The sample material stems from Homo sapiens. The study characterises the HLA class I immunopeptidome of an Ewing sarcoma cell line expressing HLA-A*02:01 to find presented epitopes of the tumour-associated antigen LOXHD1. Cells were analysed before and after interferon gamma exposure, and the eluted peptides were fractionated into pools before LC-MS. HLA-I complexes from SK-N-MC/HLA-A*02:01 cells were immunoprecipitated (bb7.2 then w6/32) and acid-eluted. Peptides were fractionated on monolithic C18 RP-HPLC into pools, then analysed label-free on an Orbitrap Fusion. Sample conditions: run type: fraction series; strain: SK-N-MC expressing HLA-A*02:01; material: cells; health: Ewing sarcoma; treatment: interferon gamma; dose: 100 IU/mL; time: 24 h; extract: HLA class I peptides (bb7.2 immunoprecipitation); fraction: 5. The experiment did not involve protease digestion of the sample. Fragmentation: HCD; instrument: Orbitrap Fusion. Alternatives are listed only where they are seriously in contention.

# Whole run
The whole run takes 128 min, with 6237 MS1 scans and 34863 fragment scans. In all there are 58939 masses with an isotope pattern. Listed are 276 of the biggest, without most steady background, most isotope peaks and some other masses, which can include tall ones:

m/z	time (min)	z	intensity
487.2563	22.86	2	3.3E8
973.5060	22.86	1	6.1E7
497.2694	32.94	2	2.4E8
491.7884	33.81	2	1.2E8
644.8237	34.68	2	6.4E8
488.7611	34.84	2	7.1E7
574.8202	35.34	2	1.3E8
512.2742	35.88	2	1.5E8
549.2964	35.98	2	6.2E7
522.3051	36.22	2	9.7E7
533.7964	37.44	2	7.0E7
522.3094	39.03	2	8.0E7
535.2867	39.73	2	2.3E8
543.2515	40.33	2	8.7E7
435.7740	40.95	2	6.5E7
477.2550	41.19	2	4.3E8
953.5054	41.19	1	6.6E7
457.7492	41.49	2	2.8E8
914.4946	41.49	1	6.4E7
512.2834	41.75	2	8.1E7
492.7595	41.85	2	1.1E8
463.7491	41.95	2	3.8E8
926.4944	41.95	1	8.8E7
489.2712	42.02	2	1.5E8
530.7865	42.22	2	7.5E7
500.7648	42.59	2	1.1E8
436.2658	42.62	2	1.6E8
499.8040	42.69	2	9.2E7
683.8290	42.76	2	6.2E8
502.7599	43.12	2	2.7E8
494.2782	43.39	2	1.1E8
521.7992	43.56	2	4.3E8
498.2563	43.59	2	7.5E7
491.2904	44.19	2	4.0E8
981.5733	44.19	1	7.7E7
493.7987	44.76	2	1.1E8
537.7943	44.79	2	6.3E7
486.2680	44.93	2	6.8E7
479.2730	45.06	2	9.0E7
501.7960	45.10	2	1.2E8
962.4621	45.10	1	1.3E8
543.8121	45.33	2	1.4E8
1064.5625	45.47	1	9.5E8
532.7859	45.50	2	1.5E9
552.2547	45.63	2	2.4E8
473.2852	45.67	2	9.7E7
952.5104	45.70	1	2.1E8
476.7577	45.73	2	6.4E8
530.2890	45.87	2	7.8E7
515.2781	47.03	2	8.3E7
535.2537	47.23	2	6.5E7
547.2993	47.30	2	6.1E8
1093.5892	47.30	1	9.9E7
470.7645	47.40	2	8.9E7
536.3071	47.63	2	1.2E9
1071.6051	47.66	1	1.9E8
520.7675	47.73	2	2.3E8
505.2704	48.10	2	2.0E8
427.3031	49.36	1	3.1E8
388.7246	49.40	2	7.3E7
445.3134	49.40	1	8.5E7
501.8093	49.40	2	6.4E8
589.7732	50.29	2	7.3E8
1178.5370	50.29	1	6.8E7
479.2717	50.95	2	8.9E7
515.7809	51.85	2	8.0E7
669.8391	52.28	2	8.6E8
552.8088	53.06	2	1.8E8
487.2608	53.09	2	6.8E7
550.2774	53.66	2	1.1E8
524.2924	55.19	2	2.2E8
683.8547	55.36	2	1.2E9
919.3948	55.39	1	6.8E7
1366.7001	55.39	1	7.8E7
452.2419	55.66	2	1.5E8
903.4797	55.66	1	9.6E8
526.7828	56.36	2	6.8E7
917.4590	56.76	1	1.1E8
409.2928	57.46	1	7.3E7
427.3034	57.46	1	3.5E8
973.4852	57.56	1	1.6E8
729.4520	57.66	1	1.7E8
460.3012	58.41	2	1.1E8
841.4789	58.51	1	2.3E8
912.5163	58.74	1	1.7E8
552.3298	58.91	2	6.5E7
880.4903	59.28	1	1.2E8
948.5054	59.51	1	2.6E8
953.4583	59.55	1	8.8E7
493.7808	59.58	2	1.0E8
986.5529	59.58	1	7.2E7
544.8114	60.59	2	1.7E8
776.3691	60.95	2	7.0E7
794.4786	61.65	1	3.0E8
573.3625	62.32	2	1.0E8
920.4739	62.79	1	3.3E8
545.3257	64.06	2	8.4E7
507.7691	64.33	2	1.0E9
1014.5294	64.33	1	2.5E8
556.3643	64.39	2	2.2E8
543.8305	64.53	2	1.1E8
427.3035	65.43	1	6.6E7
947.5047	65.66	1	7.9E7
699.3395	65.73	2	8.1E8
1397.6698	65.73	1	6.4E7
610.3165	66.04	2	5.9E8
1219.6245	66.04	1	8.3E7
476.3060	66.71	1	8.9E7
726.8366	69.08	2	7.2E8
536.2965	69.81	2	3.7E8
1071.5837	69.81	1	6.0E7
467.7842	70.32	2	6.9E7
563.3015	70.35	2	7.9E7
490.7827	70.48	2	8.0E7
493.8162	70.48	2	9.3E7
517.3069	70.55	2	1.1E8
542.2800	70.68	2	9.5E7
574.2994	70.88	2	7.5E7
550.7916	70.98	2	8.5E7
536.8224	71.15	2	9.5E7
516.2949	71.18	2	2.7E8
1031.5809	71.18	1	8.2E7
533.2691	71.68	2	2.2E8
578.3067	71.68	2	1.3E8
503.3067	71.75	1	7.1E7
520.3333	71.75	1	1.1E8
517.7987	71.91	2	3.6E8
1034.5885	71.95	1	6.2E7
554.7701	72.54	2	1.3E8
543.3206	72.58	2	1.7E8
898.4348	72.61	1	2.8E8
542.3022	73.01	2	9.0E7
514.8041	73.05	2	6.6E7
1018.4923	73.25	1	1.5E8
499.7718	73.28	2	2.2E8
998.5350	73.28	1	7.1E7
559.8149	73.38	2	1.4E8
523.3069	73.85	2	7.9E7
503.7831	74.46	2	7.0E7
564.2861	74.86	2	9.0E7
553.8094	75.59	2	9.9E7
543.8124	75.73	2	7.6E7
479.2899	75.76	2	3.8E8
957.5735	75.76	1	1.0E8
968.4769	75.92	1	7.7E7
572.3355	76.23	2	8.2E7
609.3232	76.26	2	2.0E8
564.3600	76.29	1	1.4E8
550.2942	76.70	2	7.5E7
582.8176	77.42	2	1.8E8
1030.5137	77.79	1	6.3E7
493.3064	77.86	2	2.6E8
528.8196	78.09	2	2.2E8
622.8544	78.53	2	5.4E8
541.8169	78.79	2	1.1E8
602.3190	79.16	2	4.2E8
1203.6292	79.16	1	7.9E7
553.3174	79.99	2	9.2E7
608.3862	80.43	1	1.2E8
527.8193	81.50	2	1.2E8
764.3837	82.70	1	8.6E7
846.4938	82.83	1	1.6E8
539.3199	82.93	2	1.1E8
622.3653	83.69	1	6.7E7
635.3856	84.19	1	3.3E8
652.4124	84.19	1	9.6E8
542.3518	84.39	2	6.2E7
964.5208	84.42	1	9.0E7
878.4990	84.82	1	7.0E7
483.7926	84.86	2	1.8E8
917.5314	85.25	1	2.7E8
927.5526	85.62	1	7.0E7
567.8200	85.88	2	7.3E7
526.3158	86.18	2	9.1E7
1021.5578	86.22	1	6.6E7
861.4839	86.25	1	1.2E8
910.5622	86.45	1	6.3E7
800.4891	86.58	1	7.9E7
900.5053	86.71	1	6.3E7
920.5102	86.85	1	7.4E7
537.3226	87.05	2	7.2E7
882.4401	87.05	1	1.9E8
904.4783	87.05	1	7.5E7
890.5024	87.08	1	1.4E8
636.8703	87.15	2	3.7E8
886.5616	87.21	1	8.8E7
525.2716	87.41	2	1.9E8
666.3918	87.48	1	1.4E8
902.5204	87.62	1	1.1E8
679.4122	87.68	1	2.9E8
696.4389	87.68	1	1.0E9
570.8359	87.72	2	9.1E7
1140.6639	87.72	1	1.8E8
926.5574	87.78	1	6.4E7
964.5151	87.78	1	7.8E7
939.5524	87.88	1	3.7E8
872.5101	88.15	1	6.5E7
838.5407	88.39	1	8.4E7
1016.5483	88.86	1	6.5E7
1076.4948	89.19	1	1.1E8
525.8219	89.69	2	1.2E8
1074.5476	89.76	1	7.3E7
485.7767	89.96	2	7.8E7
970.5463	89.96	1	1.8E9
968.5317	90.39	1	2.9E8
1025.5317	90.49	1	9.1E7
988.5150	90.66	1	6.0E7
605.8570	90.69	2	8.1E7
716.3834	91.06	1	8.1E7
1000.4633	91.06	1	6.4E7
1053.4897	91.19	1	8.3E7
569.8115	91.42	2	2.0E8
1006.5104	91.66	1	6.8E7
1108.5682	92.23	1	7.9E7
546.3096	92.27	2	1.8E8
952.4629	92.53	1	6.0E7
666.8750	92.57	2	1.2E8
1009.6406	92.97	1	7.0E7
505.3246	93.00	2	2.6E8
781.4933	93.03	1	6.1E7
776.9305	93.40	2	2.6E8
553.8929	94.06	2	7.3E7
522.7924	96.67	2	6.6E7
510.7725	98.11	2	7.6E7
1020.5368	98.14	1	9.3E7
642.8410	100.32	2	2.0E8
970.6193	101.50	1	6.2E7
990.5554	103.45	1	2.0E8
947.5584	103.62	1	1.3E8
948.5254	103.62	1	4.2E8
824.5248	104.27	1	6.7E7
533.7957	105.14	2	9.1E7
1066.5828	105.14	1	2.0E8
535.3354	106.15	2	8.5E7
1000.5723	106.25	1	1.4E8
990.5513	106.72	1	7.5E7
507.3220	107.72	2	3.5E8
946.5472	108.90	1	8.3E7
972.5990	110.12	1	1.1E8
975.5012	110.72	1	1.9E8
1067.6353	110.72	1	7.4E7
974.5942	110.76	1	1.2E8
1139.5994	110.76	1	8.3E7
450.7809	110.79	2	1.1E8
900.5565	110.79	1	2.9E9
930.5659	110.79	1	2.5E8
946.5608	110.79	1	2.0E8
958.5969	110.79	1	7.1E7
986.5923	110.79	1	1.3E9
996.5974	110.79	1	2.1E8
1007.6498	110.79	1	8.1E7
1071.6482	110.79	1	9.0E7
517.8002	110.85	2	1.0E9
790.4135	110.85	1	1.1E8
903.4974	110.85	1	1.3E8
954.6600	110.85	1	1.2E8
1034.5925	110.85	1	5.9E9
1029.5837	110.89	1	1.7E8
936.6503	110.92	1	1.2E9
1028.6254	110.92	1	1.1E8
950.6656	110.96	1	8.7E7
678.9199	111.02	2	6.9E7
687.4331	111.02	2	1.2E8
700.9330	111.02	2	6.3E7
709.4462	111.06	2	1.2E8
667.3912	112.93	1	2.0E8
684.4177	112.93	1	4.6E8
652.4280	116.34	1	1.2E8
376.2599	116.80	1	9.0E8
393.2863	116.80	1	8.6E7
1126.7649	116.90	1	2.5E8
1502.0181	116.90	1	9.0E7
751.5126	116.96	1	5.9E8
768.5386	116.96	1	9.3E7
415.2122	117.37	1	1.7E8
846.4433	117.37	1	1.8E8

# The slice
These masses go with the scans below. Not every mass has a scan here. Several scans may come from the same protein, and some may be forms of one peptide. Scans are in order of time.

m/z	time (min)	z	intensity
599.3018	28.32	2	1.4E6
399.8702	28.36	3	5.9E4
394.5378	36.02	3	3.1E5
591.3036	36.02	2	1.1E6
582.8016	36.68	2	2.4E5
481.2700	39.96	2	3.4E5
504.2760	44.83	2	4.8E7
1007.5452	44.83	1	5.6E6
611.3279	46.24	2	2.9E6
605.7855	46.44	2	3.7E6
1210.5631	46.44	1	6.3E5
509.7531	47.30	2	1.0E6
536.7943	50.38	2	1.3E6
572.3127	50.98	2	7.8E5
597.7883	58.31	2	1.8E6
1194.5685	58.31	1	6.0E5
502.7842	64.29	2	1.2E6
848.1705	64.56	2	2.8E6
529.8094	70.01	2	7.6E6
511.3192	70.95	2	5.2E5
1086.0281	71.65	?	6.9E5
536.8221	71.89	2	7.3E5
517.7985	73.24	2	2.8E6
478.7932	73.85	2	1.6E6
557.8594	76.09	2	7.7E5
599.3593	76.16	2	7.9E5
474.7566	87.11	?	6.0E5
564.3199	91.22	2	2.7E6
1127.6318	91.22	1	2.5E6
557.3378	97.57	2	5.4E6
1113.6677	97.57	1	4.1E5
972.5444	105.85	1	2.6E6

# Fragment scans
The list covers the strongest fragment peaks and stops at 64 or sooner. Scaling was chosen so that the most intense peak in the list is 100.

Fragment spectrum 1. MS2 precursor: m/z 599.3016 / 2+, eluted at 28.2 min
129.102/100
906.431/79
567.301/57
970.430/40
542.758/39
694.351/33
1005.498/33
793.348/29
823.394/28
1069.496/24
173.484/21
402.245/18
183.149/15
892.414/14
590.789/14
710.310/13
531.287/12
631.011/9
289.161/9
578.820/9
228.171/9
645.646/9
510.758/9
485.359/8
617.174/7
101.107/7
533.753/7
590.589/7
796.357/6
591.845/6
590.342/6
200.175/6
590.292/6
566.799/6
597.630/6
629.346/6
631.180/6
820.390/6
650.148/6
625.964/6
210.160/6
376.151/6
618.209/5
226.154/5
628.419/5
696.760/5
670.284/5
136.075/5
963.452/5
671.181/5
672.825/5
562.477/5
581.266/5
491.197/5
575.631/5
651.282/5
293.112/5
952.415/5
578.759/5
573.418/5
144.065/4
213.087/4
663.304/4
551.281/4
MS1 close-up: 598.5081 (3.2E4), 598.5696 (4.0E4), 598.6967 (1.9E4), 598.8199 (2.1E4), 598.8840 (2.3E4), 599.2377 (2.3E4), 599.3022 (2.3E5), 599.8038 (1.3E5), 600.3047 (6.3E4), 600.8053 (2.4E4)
Interpretation: KVM(+15.99)EYENRI (prob. 99%)
Matched peaks: [(402.245, "y3"), (531.287, "y4"), (694.351, "y5"), (823.394, "y6"), (970.430, "y7"), (1069.496, "y8"), (228.171, "b2"), (796.357, "b6"), (533.753, "b8²⁺"), (906.431, "y7-CH4SO"), (952.415, "y7-H2O"), (1005.498, "y8-CH4SO"), (210.160, "b2-H2O"), (101.107, "a1"), (200.175, "a2"), (567.301, "precursor-CH4SO²⁺"), (590.292, "precursor-H2O²⁺"), (590.789, "precursor-NH3²⁺"), (376.151, "int(VM(+15.99)E)"), (136.075, "immonium Y")]

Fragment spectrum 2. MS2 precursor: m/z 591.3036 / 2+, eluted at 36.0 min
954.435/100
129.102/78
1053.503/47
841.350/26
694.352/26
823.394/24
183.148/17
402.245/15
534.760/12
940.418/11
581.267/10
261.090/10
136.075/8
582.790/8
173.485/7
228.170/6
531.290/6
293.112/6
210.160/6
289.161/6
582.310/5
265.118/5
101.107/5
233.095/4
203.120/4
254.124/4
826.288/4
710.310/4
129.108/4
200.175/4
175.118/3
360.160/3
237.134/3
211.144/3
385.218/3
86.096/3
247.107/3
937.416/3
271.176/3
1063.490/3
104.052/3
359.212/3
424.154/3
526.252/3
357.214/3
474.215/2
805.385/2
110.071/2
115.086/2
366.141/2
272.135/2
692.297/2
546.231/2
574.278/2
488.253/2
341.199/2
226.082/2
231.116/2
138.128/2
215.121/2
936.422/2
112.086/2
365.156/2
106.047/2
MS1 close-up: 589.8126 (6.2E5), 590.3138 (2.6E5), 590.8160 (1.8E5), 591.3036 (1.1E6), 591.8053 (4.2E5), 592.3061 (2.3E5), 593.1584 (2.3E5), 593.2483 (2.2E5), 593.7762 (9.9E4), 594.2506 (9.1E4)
Compared with scan 1, this peptide measures about 16.00 Da lighter. The peaks in common include that scan's b2, y3, y4, y5 and y6. Shifted by that mass: that scan's y7 to 954.435, y8 to 1053.503.
Interpretation: KVMEYENRI (prob. 99%)
Matched peaks: [(402.245, "y3"), (531.290, "y4"), (694.352, "y5"), (823.394, "y6"), (954.435, "y7"), (1053.503, "y8"), (228.170, "b2"), (359.212, "b3"), (488.253, "b4"), (271.176, "y2-NH3"), (385.218, "y3-NH3"), (805.385, "y6-H2O"), (936.422, "y7-H2O"), (937.416, "y7-NH3"), (210.160, "b2-H2O"), (211.144, "b2-NH3"), (341.199, "b3-H2O"), (101.107, "a1"), (200.175, "a2"), (582.790, "precursor-NH3²⁺"), (203.120, "int(VM-CO)"), (231.116, "int(VM)"), (233.095, "int(ME-CO)"), (261.090, "int(ME)"), (265.118, "int(EY-CO)"), (293.112, "int(EY)"), (360.160, "int(VME)"), (424.154, "int(MEY)"), (86.096, "immonium L/I"), (104.052, "immonium M"), (112.086, "immonium R-NH3"), (136.075, "immonium Y")]

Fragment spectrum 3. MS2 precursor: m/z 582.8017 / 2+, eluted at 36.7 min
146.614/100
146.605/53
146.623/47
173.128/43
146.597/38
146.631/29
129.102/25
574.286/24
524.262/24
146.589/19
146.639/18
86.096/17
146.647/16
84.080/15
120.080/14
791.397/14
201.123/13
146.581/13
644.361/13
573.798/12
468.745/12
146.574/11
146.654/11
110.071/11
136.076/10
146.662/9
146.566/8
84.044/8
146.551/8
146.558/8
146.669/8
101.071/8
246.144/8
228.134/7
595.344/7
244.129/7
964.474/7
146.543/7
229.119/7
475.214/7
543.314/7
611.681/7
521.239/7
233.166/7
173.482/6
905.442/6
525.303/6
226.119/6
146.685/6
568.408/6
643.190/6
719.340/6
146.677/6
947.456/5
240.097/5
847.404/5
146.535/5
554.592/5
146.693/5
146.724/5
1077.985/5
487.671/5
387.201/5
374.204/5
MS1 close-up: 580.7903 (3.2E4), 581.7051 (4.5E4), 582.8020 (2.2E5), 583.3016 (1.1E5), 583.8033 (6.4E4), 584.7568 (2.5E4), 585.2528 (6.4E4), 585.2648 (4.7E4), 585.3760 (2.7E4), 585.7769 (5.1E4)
Interpretation: SLDKVTM(+15.99)QQV (prob. 99%)
Matched peaks: [(246.144, "y2"), (374.204, "y3"), (521.239, "y4"), (964.474, "y8"), (201.123, "b2"), (543.314, "b5"), (644.361, "b6"), (791.397, "b7"), (524.262, "b9²⁺"), (228.134, "y2-H2O"), (229.119, "y2-NH3"), (947.456, "y8-NH3"), (525.303, "b5-H2O"), (387.201, "b7-H2O²⁺"), (173.128, "a2"), (573.798, "precursor-H2O²⁺"), (574.286, "precursor-NH3²⁺"), (84.044, "immonium Q-NH3"), (84.080, "immonium K-NH3"), (86.096, "immonium L/I"), (101.071, "immonium Q")]

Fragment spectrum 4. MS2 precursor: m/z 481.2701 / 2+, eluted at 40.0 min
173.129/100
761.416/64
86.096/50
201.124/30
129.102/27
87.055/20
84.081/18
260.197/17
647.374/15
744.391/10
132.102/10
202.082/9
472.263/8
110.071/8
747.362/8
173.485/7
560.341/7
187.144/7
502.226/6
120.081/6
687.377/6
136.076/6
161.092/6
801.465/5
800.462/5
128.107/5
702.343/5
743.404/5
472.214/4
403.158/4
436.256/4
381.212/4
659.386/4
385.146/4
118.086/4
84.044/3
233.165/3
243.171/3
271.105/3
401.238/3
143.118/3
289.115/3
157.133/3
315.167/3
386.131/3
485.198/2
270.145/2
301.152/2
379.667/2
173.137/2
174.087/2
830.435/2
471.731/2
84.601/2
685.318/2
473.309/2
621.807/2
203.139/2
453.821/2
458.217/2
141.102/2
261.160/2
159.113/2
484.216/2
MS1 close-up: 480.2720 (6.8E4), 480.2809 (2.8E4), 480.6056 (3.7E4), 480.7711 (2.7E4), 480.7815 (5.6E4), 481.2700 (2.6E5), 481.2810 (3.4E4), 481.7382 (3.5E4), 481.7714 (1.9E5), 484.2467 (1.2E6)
Interpretation: SLNSSNVKL (prob. 99%)
Matched peaks: [(132.102, "y1"), (260.197, "y2"), (473.309, "y4"), (560.341, "y5"), (647.374, "y6"), (761.416, "y7"), (381.212, "y7²⁺"), (201.124, "b2"), (315.167, "b3"), (702.343, "b7"), (830.435, "b8"), (243.171, "y2-NH3"), (743.404, "y7-H2O"), (744.391, "y7-NH3"), (685.318, "b7-NH3"), (173.129, "a2"), (472.263, "precursor-H2O²⁺"), (174.087, "int(NS-CO)"), (202.082, "int(NS)"), (271.105, "int(NSS-H2O)"), (289.115, "int(NSS)"), (301.152, "int(SNV)"), (403.158, "int(NSSN)"), (84.081, "immonium K-NH3"), (86.096, "immonium L/I"), (87.055, "immonium N")]

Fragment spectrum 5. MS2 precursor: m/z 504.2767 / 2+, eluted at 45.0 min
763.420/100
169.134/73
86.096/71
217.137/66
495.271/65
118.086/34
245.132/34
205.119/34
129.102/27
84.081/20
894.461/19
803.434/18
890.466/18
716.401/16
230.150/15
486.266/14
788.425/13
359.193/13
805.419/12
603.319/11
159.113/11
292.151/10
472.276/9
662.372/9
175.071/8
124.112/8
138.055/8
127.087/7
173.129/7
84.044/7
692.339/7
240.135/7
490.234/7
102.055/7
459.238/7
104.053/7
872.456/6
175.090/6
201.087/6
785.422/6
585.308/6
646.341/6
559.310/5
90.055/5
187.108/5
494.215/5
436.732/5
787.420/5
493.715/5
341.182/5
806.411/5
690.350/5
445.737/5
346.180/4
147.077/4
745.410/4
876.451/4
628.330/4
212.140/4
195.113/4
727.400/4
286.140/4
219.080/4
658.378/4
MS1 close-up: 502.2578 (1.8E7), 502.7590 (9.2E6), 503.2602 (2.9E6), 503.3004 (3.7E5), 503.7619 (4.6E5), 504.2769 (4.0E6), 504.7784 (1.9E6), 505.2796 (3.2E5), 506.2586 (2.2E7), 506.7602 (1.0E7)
Interpretation: LMTKEISSV (prob. 99%)
Matched peaks: [(118.086, "y1"), (205.119, "y2"), (292.151, "y3"), (662.372, "y6"), (763.420, "y7"), (894.461, "y8"), (245.132, "b2"), (346.180, "b3"), (603.319, "b5"), (716.401, "b6"), (803.434, "b7"), (890.466, "b8"), (445.737, "b8²⁺"), (187.108, "y2-H2O"), (745.410, "y7-H2O"), (876.451, "y8-H2O"), (585.308, "b5-H2O"), (785.422, "b7-H2O"), (872.456, "b8-H2O"), (436.732, "b8-H2O²⁺"), (217.137, "a2"), (495.271, "precursor-H2O²⁺"), (147.077, "int(SS-CO)"), (175.071, "int(SS)"), (212.140, "int(TK-H2O)"), (230.150, "int(TK)"), (341.182, "int(TKE-H2O)"), (359.193, "int(TKE)"), (472.276, "int(TKEI)"), (490.234, "int(MTKE)"), (84.044, "immonium E-H2O"), (84.081, "immonium K-NH3"), (86.096, "immonium L/I"), (102.055, "immonium E"), (104.053, "immonium M")]

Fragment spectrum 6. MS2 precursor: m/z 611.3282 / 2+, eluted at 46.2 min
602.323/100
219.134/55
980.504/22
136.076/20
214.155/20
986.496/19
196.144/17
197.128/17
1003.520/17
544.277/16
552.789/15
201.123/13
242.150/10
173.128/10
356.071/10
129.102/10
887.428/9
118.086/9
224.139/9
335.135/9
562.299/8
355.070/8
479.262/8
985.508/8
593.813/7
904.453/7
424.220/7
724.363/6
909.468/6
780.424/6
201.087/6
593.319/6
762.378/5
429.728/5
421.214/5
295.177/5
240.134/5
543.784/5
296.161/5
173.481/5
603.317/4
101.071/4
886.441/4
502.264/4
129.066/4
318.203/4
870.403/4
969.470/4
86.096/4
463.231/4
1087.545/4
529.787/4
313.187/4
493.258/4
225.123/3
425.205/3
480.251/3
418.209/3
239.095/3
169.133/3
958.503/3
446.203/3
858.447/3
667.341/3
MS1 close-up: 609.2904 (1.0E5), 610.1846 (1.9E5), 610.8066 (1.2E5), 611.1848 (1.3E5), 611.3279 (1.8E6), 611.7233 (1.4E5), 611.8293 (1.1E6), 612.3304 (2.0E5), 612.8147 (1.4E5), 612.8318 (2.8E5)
Interpretation: QLAEKNGYVTV (prob. 99%)
Matched peaks: [(118.086, "y1"), (219.134, "y2"), (318.203, "y3"), (780.424, "y7"), (909.468, "y8"), (980.504, "y9"), (242.150, "b2"), (313.187, "b3"), (904.453, "b8"), (1003.520, "b9"), (502.264, "b9²⁺"), (552.789, "b10²⁺"), (201.123, "y2-H2O"), (224.139, "b2-H2O"), (225.123, "b2-NH3"), (295.177, "b3-H2O"), (296.161, "b3-NH3"), (424.220, "b4-H2O"), (425.205, "b4-NH3"), (667.341, "b6-NH3"), (724.363, "b7-NH3"), (886.441, "b8-H2O"), (887.428, "b8-NH3"), (985.508, "b9-H2O"), (986.496, "b9-NH3"), (493.258, "b9-H2O²⁺"), (1087.545, "b10-NH3"), (543.784, "b10-H2O²⁺"), (544.277, "b10-NH3²⁺"), (101.071, "a1"), (214.155, "a2"), (602.323, "precursor-H2O²⁺"), (201.087, "int(AE)"), (335.135, "int(NGY)"), (463.231, "int(KNGY)"), (86.096, "immonium L/I"), (136.076, "immonium Y")]

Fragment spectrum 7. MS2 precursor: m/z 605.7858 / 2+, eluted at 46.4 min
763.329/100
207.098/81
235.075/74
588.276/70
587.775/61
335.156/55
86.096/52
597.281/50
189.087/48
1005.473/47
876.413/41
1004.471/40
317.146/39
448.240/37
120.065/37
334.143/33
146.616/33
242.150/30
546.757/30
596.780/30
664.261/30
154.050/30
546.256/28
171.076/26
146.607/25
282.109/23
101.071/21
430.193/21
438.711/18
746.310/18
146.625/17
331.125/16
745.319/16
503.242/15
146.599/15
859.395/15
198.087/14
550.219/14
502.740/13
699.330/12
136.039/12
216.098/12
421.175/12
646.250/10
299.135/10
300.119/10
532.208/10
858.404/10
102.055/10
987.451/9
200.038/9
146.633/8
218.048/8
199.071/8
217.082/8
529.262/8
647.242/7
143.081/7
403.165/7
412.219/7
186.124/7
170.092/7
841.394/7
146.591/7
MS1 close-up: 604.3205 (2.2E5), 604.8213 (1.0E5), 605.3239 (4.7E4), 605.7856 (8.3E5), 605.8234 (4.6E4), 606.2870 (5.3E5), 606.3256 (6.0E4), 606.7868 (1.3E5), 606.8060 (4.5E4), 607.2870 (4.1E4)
Interpretation: SM(+15.99)VSENVIQST (prob. 99%)
Matched peaks: [(120.065, "y1"), (207.098, "y2"), (335.156, "y3"), (448.240, "y4"), (235.075, "b2"), (334.143, "b3"), (421.175, "b4"), (550.219, "b5"), (664.261, "b6"), (763.329, "b7"), (876.413, "b8"), (1004.471, "b9"), (102.055, "y1-H2O"), (189.087, "y2-H2O"), (317.146, "y3-H2O"), (171.076, "b2-CH4SO"), (403.165, "b4-H2O"), (532.208, "b5-H2O"), (646.250, "b6-H2O"), (699.330, "b7-CH4SO"), (745.319, "b7-H2O"), (746.310, "b7-NH3"), (858.404, "b8-H2O"), (859.395, "b8-NH3"), (987.451, "b9-NH3"), (596.780, "precursor-H2O²⁺"), (198.087, "int(QS-H2O)"), (199.071, "int(SE-H2O)"), (216.098, "int(QS)"), (217.082, "int(SE)"), (242.150, "int(IQ)"), (331.125, "int(SEN)"), (430.193, "int(VSEN)"), (86.096, "immonium L/I"), (101.071, "immonium Q"), (1005.473, "b9 M+1")]

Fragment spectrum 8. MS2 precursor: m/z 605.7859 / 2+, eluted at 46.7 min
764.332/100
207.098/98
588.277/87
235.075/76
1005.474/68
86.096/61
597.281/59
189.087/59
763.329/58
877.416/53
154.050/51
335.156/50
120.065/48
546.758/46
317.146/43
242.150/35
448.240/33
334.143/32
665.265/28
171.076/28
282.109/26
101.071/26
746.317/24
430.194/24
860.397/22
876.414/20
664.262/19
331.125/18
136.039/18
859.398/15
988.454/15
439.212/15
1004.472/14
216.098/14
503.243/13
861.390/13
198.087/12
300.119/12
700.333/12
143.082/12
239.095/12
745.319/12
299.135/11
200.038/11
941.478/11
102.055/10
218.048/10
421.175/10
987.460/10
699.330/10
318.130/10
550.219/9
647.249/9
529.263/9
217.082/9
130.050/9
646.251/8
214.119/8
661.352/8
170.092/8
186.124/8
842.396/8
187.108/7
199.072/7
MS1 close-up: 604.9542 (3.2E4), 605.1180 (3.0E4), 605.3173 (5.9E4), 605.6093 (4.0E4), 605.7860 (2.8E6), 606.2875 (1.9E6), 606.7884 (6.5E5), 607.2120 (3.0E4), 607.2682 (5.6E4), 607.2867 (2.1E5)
The same precursor as scan 7 and at about the same time. Recurring here: scan 7's b6, b7, b8, b9, y1, y2, y3 and y4.
Interpretation: SM(+15.99)VSENVIQST (prob. 99%)
Matched peaks: [(120.065, "y1"), (207.098, "y2"), (335.156, "y3"), (448.240, "y4"), (661.352, "y6"), (235.075, "b2"), (334.143, "b3"), (421.175, "b4"), (550.219, "b5"), (664.262, "b6"), (763.329, "b7"), (876.414, "b8"), (1004.472, "b9"), (102.055, "y1-H2O"), (189.087, "y2-H2O"), (317.146, "y3-H2O"), (318.130, "y3-NH3"), (860.397, "y8-NH3"), (171.076, "b2-CH4SO"), (646.251, "b6-H2O"), (699.330, "b7-CH4SO"), (745.319, "b7-H2O"), (186.124, "int(NV-CO)"), (187.108, "int(VS)"), (198.087, "int(QS-H2O)"), (199.072, "int(SE-H2O)"), (214.119, "int(NV)"), (216.098, "int(QS)"), (217.082, "int(SE)"), (242.150, "int(IQ)"), (331.125, "int(SEN)"), (430.194, "int(VSEN)"), (86.096, "immonium L/I"), (101.071, "immonium Q")]

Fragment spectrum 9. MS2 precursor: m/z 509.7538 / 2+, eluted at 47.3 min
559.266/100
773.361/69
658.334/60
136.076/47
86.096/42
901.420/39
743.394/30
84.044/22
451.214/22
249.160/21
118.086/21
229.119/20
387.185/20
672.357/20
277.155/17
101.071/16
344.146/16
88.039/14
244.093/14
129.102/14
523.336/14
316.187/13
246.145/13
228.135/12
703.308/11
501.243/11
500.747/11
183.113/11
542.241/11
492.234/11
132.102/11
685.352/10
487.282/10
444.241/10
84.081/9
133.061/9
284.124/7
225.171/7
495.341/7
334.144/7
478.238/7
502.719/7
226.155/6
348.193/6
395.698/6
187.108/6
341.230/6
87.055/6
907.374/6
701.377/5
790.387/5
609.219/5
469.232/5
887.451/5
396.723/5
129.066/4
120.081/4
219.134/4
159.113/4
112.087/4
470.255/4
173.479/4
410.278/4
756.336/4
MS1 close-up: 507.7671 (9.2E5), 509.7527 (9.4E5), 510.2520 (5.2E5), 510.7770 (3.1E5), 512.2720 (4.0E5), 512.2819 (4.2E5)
Interpretation: RLACDVDQV (prob. 99%)
Matched peaks: [(118.086, "y1"), (246.145, "y2"), (341.230, "b3"), (444.241, "b4"), (559.266, "b5"), (658.334, "b6"), (773.361, "b7"), (387.185, "b7²⁺"), (901.420, "b8"), (451.214, "b8²⁺"), (228.135, "y2-H2O"), (229.119, "y2-NH3"), (344.146, "y3-NH3"), (542.241, "b5-NH3"), (756.336, "b7-NH3"), (500.747, "precursor-H2O²⁺"), (501.243, "precursor-NH3²⁺"), (244.093, "int(DQ)"), (84.044, "immonium Q-NH3"), (86.096, "immonium L/I"), (88.039, "immonium D"), (101.071, "immonium Q"), (112.087, "immonium R-NH3")]

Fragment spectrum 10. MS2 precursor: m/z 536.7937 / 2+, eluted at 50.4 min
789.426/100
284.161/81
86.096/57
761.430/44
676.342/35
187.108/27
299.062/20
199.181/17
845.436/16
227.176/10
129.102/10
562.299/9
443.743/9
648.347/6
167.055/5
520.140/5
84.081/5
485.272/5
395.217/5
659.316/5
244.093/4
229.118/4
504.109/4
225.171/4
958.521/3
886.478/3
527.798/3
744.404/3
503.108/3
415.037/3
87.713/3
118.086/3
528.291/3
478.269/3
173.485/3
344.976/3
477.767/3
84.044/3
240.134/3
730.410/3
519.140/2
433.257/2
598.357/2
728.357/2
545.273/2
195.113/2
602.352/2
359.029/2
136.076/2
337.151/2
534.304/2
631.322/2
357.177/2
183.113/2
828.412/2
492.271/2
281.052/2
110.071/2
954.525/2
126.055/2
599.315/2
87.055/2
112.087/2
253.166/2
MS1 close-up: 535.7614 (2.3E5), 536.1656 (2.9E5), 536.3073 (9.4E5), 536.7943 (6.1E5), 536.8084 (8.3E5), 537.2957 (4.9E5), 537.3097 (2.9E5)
Interpretation: RLYENLPPA (prob. 99%)
Matched peaks: [(187.108, "y2"), (284.161, "y3"), (433.257, "b3"), (562.299, "b4"), (676.342, "b5"), (789.426, "b6"), (395.217, "b6²⁺"), (886.478, "b7"), (443.743, "b7²⁺"), (492.271, "b8²⁺"), (253.166, "b2-NH3"), (545.273, "b4-NH3"), (659.316, "b5-NH3"), (534.304, "a4"), (648.347, "a5"), (761.430, "a6"), (195.113, "int(PP)"), (244.093, "int(EN)"), (357.177, "int(ENL)"), (84.044, "immonium E-H2O"), (86.096, "immonium L/I"), (87.055, "immonium N"), (112.087, "immonium R-NH3"), (136.076, "immonium Y")]
Apparently also in the isolation window: ILDQKINEV, 2+, precursor 536.31. Ions: y1 118.086, b2 227.176, b5 598.357, y5 602.352, y6 730.410, y7 845.436, b8 954.525, y8 958.521

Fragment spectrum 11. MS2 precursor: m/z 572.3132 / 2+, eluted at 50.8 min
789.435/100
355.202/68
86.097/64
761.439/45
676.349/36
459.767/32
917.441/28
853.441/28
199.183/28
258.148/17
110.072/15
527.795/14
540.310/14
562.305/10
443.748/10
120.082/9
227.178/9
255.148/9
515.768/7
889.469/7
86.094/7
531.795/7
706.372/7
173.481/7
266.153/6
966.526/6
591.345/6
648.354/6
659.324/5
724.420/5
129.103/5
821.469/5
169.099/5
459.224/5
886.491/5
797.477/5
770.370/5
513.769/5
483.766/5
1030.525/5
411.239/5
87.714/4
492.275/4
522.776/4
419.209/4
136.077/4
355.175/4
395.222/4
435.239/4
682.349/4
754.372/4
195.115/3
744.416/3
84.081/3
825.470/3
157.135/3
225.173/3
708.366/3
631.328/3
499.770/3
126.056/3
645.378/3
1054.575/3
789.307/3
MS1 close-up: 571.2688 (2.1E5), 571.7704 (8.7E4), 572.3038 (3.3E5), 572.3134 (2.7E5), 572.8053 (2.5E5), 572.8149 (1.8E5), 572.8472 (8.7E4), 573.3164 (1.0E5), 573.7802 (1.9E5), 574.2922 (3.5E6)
Compared with scan 10, the neutral mass is about 71.04 Da heavier. Recurring here: scan 10's b4, b5, b6, b6²⁺, b7, b7²⁺ and b8²⁺. Shifted by that mass: that scan's y2 to 258.148 (y3 here), y3 to 355.202 (y4 here).
Interpretation: RLYENLPPAA (prob. 95%)
Matched peaks: [(258.148, "y3"), (355.202, "y4"), (562.305, "b4"), (676.349, "b5"), (789.435, "b6"), (395.222, "b6²⁺"), (886.491, "b7"), (443.748, "b7²⁺"), (492.275, "b8²⁺"), (1054.575, "b9"), (527.795, "b9²⁺"), (659.324, "b5-NH3"), (435.239, "b7-NH3²⁺"), (483.766, "b8-NH3²⁺"), (648.354, "a5"), (761.439, "a6"), (169.099, "int(PA)"), (195.115, "int(PP)"), (266.153, "int(PPA)"), (86.097, "immonium L/I"), (136.077, "immonium Y")]
Apparently also in the isolation window: LLFDRPM(+15.99)HV, 2+, precursor 572.30. Ions: b2 227.178, y2 255.148, b5 645.378, y6 770.370, b7 889.469, y7 917.441, y8 1030.525

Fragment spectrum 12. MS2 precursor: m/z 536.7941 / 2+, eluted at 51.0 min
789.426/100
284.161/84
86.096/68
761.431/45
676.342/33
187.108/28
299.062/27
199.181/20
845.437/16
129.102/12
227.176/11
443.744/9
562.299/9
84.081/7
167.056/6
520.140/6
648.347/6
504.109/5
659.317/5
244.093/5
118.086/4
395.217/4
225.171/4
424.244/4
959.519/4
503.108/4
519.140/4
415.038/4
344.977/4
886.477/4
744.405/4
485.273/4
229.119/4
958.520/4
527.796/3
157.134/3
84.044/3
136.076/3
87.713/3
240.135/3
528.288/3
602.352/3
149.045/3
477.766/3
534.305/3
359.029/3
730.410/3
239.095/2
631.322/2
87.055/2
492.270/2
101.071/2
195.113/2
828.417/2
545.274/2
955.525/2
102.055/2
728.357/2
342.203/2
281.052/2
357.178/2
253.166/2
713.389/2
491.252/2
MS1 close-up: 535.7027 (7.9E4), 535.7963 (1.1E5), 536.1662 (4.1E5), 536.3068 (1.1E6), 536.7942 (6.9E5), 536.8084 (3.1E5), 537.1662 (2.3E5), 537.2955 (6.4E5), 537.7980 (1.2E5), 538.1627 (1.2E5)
Same precursor as scan 10. Recurring here: scan 10's b5, b6, b6²⁺, b7, b7²⁺, b8²⁺, y2 and y3.
Interpretation: RLYENLPPA (prob. 99%)
Matched peaks: [(187.108, "y2"), (284.161, "y3"), (562.299, "b4"), (676.342, "b5"), (789.426, "b6"), (395.217, "b6²⁺"), (886.477, "b7"), (443.744, "b7²⁺"), (492.270, "b8²⁺"), (253.166, "b2-NH3"), (545.274, "b4-NH3"), (659.317, "b5-NH3"), (534.305, "a4"), (648.347, "a5"), (761.431, "a6"), (195.113, "int(PP)"), (244.093, "int(EN)"), (357.178, "int(ENL)"), (84.044, "immonium E-H2O"), (86.096, "immonium L/I"), (87.055, "immonium N"), (102.055, "immonium E"), (136.076, "immonium Y")]
Apparently also in the isolation window: ILDQKINEV, 2+, precursor 536.31. Ions: y1 118.086, b2 227.176, b3 342.203, y5 602.352, y6 730.410, y7 845.437, y8 958.520

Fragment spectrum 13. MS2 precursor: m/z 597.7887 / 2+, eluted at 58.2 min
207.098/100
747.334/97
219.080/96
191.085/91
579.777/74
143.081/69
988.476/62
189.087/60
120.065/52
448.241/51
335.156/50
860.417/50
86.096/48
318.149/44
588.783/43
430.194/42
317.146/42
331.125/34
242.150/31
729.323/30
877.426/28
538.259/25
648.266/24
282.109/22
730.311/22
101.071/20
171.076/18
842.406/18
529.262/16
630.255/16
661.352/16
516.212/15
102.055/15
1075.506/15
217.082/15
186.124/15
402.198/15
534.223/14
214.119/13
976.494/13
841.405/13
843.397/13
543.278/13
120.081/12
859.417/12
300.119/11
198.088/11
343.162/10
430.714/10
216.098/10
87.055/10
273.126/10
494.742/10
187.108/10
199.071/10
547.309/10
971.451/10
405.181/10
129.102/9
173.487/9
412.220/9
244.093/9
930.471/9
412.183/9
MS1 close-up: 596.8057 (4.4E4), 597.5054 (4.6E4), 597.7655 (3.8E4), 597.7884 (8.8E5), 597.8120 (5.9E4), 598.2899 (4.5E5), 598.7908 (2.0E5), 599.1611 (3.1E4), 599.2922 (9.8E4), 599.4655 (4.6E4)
Relative to scan 7, this peptide measures about 15.99 Da lighter. Shared peaks include scan 7's y1, y2, y3 and y4. Shifted by that mass: that scan's b2 to 219.080, b3 to 318.149, b4 to 405.181, b5 to 534.223, b6 to 648.266.
Interpretation: SMVSENVIQST (prob. 99%)
Matched peaks: [(120.065, "y1"), (207.098, "y2"), (335.156, "y3"), (448.241, "y4"), (547.309, "y5"), (661.352, "y6"), (877.426, "y8"), (976.494, "y9"), (219.080, "b2"), (318.149, "b3"), (405.181, "b4"), (534.223, "b5"), (648.266, "b6"), (747.334, "b7"), (860.417, "b8"), (988.476, "b9"), (1075.506, "b10"), (102.055, "y1-H2O"), (189.087, "y2-H2O"), (317.146, "y3-H2O"), (859.417, "y8-H2O"), (516.212, "b5-H2O"), (630.255, "b6-H2O"), (729.323, "b7-H2O"), (730.311, "b7-NH3"), (842.406, "b8-H2O"), (843.397, "b8-NH3"), (971.451, "b9-NH3"), (191.085, "a2"), (588.783, "precursor-H2O²⁺"), (186.124, "int(NV-CO)"), (187.108, "int(VS)"), (198.088, "int(QS-H2O)"), (199.071, "int(SE-H2O)"), (214.119, "int(NV)"), (216.098, "int(QS)"), (217.082, "int(SE)"), (242.150, "int(IQ)"), (244.093, "int(EN)"), (331.125, "int(SEN)"), (343.162, "int(ENV)"), (430.194, "int(VSEN)"), (86.096, "immonium L/I"), (87.055, "immonium N"), (101.071, "immonium Q")]

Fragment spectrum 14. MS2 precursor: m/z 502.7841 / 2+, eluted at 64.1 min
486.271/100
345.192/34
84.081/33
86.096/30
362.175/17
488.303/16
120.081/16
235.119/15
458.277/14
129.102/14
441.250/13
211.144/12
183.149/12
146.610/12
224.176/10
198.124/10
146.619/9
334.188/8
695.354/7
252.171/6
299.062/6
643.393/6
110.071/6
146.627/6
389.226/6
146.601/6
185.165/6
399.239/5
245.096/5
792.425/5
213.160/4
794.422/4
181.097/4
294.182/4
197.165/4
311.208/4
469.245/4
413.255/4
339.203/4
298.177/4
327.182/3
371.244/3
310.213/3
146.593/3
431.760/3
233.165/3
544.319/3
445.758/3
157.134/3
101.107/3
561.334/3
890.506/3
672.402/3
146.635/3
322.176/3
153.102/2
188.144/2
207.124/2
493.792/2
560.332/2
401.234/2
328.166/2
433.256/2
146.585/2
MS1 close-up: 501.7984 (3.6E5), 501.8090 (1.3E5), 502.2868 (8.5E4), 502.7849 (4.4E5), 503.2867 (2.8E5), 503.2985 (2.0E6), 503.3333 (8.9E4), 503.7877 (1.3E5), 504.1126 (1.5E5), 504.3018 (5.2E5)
Interpretation: PLVPHVPM(+15.99)V (prob. 99%)
Matched peaks: [(362.175, "y3"), (695.354, "y6"), (794.422, "y7"), (211.144, "b2"), (310.213, "b3"), (643.393, "b6"), (298.177, "y3-CH4SO"), (183.149, "a2"), (86.096, "immonium L/I"), (110.071, "immonium H")]

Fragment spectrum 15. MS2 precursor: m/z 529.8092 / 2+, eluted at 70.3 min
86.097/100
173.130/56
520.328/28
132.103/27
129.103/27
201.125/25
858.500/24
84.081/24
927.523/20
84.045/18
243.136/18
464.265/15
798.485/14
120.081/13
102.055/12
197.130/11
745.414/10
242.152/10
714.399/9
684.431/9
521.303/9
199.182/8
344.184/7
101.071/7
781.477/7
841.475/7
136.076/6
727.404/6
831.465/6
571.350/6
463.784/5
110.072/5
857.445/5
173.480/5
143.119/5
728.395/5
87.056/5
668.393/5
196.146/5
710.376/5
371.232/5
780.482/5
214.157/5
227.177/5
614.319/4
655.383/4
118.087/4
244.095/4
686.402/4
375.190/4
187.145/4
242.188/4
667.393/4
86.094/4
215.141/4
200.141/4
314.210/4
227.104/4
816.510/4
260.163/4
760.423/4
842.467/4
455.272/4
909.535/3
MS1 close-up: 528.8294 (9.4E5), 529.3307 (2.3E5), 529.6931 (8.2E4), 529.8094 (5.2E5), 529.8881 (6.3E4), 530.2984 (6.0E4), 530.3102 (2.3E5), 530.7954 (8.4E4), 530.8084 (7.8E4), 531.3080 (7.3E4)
Interpretation: SLIKEINEL (prob. 70%); else SIILEKDQL (prob. 30%)
Different peptides fit this precursor.
Matched peaks for the first candidate: [(132.103, "y1"), (375.190, "y3"), (745.414, "y6"), (858.500, "y7"), (201.125, "b2"), (314.210, "b3"), (571.350, "b5"), (684.431, "b6"), (798.485, "b7"), (927.523, "b8"), (464.265, "b8²⁺"), (243.136, "y2-H2O"), (727.404, "y6-H2O"), (728.395, "y6-NH3"), (841.475, "y7-NH3"), (173.130, "a2"), (521.303, "precursor-NH3²⁺"), (199.182, "int(LI-CO)"), (227.177, "int(LI)"), (242.188, "int(IK)"), (244.095, "int(NE)"), (371.232, "int(IKE)"), (84.045, "immonium E-H2O"), (84.081, "immonium K-NH3"), (86.097, "immonium L/I"), (87.056, "immonium N"), (102.055, "immonium E")]

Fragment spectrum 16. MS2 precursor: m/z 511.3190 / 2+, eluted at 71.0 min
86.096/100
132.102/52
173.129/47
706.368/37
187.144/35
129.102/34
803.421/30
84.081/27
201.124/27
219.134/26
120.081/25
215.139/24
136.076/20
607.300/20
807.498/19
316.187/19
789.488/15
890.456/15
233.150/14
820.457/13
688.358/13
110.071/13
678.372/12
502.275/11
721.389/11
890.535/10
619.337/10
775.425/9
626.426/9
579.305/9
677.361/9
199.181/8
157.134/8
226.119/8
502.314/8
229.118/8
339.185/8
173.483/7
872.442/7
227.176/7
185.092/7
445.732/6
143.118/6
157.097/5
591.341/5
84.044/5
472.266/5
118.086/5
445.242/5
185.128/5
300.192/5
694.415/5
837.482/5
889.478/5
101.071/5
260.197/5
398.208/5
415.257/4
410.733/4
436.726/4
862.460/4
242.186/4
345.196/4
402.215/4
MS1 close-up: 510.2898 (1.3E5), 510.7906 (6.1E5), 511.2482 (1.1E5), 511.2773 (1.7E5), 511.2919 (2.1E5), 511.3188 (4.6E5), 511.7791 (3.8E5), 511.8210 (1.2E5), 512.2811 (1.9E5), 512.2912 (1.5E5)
Interpretation: TLIKAVYTL (prob. 99%)
Matched peaks: [(132.102, "y1"), (233.150, "y2"), (694.415, "y6"), (807.498, "y7"), (215.139, "b2"), (626.426, "b6"), (789.488, "b7"), (890.535, "b8"), (187.144, "a2"), (502.314, "precursor-H2O²⁺"), (84.081, "immonium K-NH3"), (86.096, "immonium L/I"), (136.076, "immonium Y")]

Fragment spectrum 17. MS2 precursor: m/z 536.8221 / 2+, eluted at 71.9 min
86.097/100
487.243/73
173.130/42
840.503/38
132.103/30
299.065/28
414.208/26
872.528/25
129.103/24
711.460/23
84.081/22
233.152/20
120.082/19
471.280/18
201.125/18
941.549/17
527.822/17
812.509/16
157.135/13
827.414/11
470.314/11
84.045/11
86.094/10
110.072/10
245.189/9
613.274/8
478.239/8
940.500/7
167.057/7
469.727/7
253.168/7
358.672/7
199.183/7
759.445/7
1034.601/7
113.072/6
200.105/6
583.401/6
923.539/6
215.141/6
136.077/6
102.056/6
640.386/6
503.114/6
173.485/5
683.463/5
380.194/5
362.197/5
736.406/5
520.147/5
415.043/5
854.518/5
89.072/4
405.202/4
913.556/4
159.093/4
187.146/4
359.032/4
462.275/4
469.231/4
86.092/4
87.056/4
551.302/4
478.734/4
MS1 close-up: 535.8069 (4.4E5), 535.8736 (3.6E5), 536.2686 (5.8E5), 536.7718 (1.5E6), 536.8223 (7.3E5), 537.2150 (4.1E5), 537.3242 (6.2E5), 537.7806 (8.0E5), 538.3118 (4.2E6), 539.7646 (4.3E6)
Interpretation: SLLRLQETL (prob. 99%)
Matched peaks: [(132.103, "y1"), (233.152, "y2"), (362.197, "y3"), (759.445, "y6"), (872.528, "y7"), (201.125, "b2"), (470.314, "b4"), (583.401, "b5"), (711.460, "b6"), (840.503, "b7"), (941.549, "b8"), (471.280, "b8²⁺"), (215.141, "y2-H2O"), (854.518, "y7-H2O"), (923.539, "b8-H2O"), (462.275, "b8-H2O²⁺"), (173.130, "a2"), (683.463, "a6"), (812.509, "a7"), (913.556, "a8"), (527.822, "precursor-H2O²⁺"), (84.045, "immonium E-H2O"), (86.097, "immonium L/I"), (102.056, "immonium E")]

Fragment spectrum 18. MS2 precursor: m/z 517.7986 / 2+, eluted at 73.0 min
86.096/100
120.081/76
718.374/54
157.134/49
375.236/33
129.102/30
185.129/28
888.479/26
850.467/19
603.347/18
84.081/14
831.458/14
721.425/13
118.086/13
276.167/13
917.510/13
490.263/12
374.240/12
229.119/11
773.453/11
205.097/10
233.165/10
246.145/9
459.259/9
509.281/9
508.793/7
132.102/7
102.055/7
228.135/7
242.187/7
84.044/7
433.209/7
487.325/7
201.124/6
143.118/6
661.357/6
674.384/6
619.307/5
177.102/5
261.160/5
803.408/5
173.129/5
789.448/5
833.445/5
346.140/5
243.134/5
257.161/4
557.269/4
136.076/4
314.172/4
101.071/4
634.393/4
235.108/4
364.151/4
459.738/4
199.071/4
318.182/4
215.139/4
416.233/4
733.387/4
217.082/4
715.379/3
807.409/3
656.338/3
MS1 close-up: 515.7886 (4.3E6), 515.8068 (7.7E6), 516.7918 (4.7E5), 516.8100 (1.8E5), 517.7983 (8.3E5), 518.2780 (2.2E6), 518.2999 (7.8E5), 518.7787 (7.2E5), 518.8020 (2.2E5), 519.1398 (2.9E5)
Interpretation: ALESFLKQV (prob. 99%)
Matched peaks: [(118.086, "y1"), (246.145, "y2"), (374.240, "y3"), (487.325, "y4"), (634.393, "y5"), (721.425, "y6"), (850.467, "y7"), (185.129, "b2"), (314.172, "b3"), (661.357, "b6"), (789.448, "b7"), (917.510, "b8"), (459.259, "b8²⁺"), (228.135, "y2-H2O"), (229.119, "y2-NH3"), (833.445, "y7-NH3"), (157.134, "a2"), (508.793, "precursor-H2O²⁺"), (509.281, "precursor-NH3²⁺"), (199.071, "int(ES-H2O)"), (215.139, "int(LE-CO)"), (217.082, "int(ES)"), (233.165, "int(FL-CO)"), (235.108, "int(SF)"), (242.187, "int(LK)"), (243.134, "int(LE)"), (257.161, "int(KQ)"), (261.160, "int(FL)"), (346.140, "int(ESF-H2O)"), (364.151, "int(ESF)"), (84.044, "immonium E-H2O"), (84.081, "immonium K-NH3"), (86.096, "immonium L/I"), (101.071, "immonium Q"), (102.055, "immonium E"), (120.081, "immonium F")]

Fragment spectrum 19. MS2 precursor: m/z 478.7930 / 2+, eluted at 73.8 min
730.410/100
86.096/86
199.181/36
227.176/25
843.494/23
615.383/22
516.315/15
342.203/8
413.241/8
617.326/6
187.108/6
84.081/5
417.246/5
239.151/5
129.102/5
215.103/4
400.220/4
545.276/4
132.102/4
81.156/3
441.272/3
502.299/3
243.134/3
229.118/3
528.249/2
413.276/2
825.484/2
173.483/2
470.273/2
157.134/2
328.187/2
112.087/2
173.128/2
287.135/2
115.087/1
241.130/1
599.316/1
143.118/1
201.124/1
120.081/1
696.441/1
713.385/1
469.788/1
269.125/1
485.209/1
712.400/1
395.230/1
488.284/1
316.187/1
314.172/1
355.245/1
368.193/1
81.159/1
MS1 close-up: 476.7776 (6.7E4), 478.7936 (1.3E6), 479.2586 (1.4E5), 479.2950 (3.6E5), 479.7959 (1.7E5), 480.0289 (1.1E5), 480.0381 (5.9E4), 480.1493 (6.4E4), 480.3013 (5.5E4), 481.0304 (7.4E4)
Interpretation: ILDVVREL (prob. 99%)
Matched peaks: [(132.102, "y1"), (417.246, "y3"), (516.315, "y4"), (615.383, "y5"), (730.410, "y6"), (843.494, "y7"), (227.176, "b2"), (342.203, "b3"), (441.272, "b4"), (696.441, "b6"), (825.484, "b7"), (413.241, "b7²⁺"), (243.134, "y2-H2O"), (400.220, "y3-NH3"), (712.400, "y6-H2O"), (713.385, "y6-NH3"), (199.181, "a2"), (413.276, "a4"), (469.788, "precursor-H2O²⁺"), (187.108, "int(DV-CO)"), (201.124, "int(LD-CO)"), (215.103, "int(DV)"), (229.118, "int(LD)"), (314.172, "int(DVV)"), (328.187, "int(LDV)"), (355.245, "int(VVR)"), (470.273, "int(DVVR)"), (86.096, "immonium L/I"), (112.087, "immonium R-NH3")]

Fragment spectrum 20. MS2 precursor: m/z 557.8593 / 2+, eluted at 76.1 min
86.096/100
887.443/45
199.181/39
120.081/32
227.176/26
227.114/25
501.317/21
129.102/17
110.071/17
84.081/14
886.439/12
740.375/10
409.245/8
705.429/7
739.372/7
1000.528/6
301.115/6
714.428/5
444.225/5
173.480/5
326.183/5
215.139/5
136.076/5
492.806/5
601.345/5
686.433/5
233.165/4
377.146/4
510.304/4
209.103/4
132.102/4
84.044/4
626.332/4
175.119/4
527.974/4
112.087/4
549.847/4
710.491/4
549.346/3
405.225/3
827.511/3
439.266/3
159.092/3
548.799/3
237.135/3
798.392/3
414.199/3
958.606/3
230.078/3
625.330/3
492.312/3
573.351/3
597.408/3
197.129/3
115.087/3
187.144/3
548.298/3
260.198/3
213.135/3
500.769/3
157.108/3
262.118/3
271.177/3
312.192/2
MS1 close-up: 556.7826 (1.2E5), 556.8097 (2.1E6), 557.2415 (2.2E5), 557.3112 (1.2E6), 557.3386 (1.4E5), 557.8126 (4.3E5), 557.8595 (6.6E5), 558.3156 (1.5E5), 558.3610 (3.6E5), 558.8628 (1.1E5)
Interpretation: RTFPVLLRL (prob. 99%)
Matched peaks: [(132.102, "y1"), (710.491, "y6"), (958.606, "y8"), (405.225, "b3"), (601.345, "b5"), (714.428, "b6"), (827.511, "b7"), (492.312, "b8²⁺"), (271.177, "y2-NH3"), (573.351, "a5"), (686.433, "a6"), (549.346, "precursor-NH3²⁺"), (86.096, "immonium L/I"), (112.087, "immonium R-NH3"), (120.081, "immonium F"), (549.847, "precursor-NH3²⁺ M+1")]
Apparently also in the isolation window: ILFNDALVHA, 2+, precursor 556.81. Ions: y2 227.114, b2 227.176, y3 326.183, y4 439.266, y5 510.304, y6 625.330, y7 739.372, y8 886.439

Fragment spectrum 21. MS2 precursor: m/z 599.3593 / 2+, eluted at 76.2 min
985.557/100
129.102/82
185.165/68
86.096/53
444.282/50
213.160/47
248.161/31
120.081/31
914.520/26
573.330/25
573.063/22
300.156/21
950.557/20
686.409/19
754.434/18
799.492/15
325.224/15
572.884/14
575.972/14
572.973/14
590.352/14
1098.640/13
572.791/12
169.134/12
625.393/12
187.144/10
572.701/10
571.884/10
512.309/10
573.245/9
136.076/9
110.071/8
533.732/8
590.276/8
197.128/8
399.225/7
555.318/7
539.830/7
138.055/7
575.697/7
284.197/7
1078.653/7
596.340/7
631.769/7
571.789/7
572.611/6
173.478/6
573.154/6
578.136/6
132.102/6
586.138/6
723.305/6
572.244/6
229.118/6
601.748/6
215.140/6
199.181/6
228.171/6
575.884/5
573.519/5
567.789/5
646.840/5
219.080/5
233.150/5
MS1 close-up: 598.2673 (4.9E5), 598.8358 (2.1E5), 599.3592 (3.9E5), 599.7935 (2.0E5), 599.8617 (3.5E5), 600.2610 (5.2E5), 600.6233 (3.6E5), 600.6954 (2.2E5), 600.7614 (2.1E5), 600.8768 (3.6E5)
Interpretation: VLADLLEPVKT (prob. 99%)
Matched peaks: [(248.161, "y2"), (444.282, "y4"), (573.330, "y5"), (686.409, "y6"), (799.492, "y7"), (914.520, "y8"), (985.557, "y9"), (1098.640, "y10"), (213.160, "b2"), (284.197, "b3"), (399.225, "b4"), (512.309, "b5"), (625.393, "b6"), (754.434, "b7"), (950.557, "b9"), (1078.653, "b10"), (539.830, "b10²⁺"), (555.318, "y5-H2O"), (185.165, "a2"), (590.352, "precursor-H2O²⁺"), (169.134, "int(PV-CO)"), (197.128, "int(PV)"), (228.171, "int(VK)"), (229.118, "int(DL)"), (300.156, "int(LAD)"), (325.224, "int(PVK)"), (86.096, "immonium L/I")]

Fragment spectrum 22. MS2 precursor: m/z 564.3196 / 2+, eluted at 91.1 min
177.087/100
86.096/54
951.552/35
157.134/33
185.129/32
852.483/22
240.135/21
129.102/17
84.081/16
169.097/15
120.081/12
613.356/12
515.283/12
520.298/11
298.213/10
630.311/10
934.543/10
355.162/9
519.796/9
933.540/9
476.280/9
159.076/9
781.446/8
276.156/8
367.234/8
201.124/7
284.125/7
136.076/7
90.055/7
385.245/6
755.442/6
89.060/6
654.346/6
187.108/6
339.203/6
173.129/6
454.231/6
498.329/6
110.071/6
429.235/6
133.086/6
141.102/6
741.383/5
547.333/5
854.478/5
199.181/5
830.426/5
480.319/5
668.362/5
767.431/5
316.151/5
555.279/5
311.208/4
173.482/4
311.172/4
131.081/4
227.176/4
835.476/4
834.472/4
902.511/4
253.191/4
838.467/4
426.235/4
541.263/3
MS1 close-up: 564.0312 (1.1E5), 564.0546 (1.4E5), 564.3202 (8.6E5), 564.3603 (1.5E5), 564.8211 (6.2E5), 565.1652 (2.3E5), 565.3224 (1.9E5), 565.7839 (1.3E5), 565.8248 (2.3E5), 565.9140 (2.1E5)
Interpretation: ALLSLDPAAVSA (prob. 99%)
Matched peaks: [(90.055, "y1"), (177.087, "y2"), (276.156, "y3"), (515.283, "y6"), (630.311, "y7"), (830.426, "y9"), (185.129, "b2"), (298.213, "b3"), (385.245, "b4"), (498.329, "b5"), (613.356, "b6"), (781.446, "b8"), (852.483, "b9"), (951.552, "b10"), (159.076, "y2-H2O"), (367.234, "b4-H2O"), (480.319, "b5-H2O"), (834.472, "b9-H2O"), (933.540, "b10-H2O"), (157.134, "a2"), (141.102, "int(PA-CO)"), (169.097, "int(PA)"), (173.129, "int(LS-CO)"), (187.108, "int(VS)"), (199.181, "int(LL-CO)"), (201.124, "int(LS)"), (227.176, "int(LL)"), (240.135, "int(PAA)"), (284.125, "int(DPA)"), (316.151, "int(SLD)"), (339.203, "int(PAAV)"), (355.162, "int(DPAA)"), (426.235, "int(PAAVS)"), (429.235, "int(LSLD)"), (86.096, "immonium L/I"), (835.476, "b9-H2O M+1"), (934.543, "b10-H2O M+1")]

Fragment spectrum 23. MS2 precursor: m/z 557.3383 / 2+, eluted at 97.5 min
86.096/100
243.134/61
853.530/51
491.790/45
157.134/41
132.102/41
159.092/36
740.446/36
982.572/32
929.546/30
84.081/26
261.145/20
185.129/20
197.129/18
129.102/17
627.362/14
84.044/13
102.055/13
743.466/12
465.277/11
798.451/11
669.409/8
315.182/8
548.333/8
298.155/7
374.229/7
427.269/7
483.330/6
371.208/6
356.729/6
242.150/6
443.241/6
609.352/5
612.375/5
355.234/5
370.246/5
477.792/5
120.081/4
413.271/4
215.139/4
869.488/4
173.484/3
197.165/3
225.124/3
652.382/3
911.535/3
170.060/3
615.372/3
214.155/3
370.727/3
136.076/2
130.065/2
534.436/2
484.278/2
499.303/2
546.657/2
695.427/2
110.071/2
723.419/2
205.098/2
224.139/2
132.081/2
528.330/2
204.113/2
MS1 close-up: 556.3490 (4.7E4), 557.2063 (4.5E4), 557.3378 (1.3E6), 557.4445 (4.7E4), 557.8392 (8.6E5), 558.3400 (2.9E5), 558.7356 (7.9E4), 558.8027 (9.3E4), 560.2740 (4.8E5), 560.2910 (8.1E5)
Interpretation: ALWKQLLEL (prob. 99%)
Matched peaks: [(132.102, "y1"), (261.145, "y2"), (374.229, "y3"), (615.372, "y5"), (743.466, "y6"), (929.546, "y7"), (465.277, "y7²⁺"), (185.129, "b2"), (371.208, "b3"), (499.303, "b4"), (627.362, "b5"), (740.446, "b6"), (370.727, "b6²⁺"), (853.530, "b7"), (427.269, "b7²⁺"), (982.572, "b8"), (491.790, "b8²⁺"), (243.134, "y2-H2O"), (911.535, "y7-H2O"), (609.352, "b5-H2O"), (723.419, "b6-NH3"), (157.134, "a2"), (548.333, "precursor-H2O²⁺"), (214.155, "int(QL-CO)"), (242.150, "int(QL)"), (315.182, "int(WK)"), (355.234, "int(QLL)"), (370.246, "int(KQL)"), (443.241, "int(WKQ)"), (483.330, "int(KQLL)"), (484.278, "int(QLLE)"), (84.044, "immonium E-H2O"), (84.081, "immonium K-NH3"), (86.096, "immonium L/I"), (102.055, "immonium E"), (159.092, "immonium W")]

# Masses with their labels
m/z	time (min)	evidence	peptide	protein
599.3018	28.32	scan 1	KVM(+15.99)EYENRI	MICU1
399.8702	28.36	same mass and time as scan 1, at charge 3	KVM(+15.99)EYENRI	MICU1
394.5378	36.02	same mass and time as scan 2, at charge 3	KVMEYENRI	MICU1
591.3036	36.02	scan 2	KVMEYENRI	MICU1
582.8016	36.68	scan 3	SLDKVTM(+15.99)QQV	MICU1
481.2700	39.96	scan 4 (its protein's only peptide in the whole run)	SLNSSNVKL	ELK4 (rests on one peptide)
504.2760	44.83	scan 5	LMTKEISSV	PRKDC
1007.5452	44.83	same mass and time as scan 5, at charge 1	LMTKEISSV	PRKDC
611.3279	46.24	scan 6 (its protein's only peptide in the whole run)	QLAEKNGYVTV	SNF8 (rests on one peptide)
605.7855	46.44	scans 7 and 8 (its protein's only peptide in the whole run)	SM(+15.99)VSENVIQST	AIMP1 (rests on one peptide)
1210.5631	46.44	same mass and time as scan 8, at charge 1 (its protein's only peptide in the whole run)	SM(+15.99)VSENVIQST	AIMP1 (rests on one peptide)
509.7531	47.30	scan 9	RLACDVDQV	PRKDC
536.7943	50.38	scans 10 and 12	RLYENLPPA	HELZ2
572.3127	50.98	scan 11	RLYENLPPAA	HELZ2
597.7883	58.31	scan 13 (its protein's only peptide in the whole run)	SMVSENVIQST	AIMP1 (rests on one peptide)
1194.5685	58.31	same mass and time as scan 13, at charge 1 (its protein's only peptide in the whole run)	SMVSENVIQST	AIMP1 (rests on one peptide)
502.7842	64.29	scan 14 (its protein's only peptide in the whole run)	PLVPHVPM(+15.99)V	EIF4ENIF1 (rests on one peptide)
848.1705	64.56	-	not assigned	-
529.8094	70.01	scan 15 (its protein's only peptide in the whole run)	SLIKEINEL (uncertain)	CFAP57, if the peptide is right (rests on one peptide)
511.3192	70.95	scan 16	TLIKAVYTL	TEX10
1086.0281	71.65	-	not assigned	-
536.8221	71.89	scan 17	SLLRLQETL	PRKDC
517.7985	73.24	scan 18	ALESFLKQV	PRKDC
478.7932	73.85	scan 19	ILDVVREL	ZYG11B
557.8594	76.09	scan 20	RTFPVLLRL	PRKDC
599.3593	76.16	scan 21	VLADLLEPVKT	UTP14A
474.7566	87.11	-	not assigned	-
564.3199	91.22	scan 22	ALLSLDPAAVSA	PRKDC
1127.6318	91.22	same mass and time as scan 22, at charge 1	ALLSLDPAAVSA	PRKDC
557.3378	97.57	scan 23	ALWKQLLEL	HELZ2
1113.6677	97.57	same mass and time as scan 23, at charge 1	ALWKQLLEL	HELZ2
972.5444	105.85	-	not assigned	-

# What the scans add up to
- Scans 1, 2 and 3: 2 peptides of Calcium uptake protein 1, mitochondrial (MICU1, Q9BPX6). These scans cover residues 110-118 and 390-399 of its 476 residues.
- Scans 5, 9, 17, 18, 20 and 22: 6 peptides of DNA-dependent protein kinase catalytic subunit (PRKDC, P78527). These scans cover residues 11-19, 315-323, 964-979, 2867-2878 and 3482-3490 of its 4128 residues.
- Scans 10, 11, 12 and 23: 3 peptides of 3'-5' exoribonuclease HELZ2 (HELZ2, Q9BYK8). These scans cover residues 1355-1364 and 2073-2081 of its 2896 residues.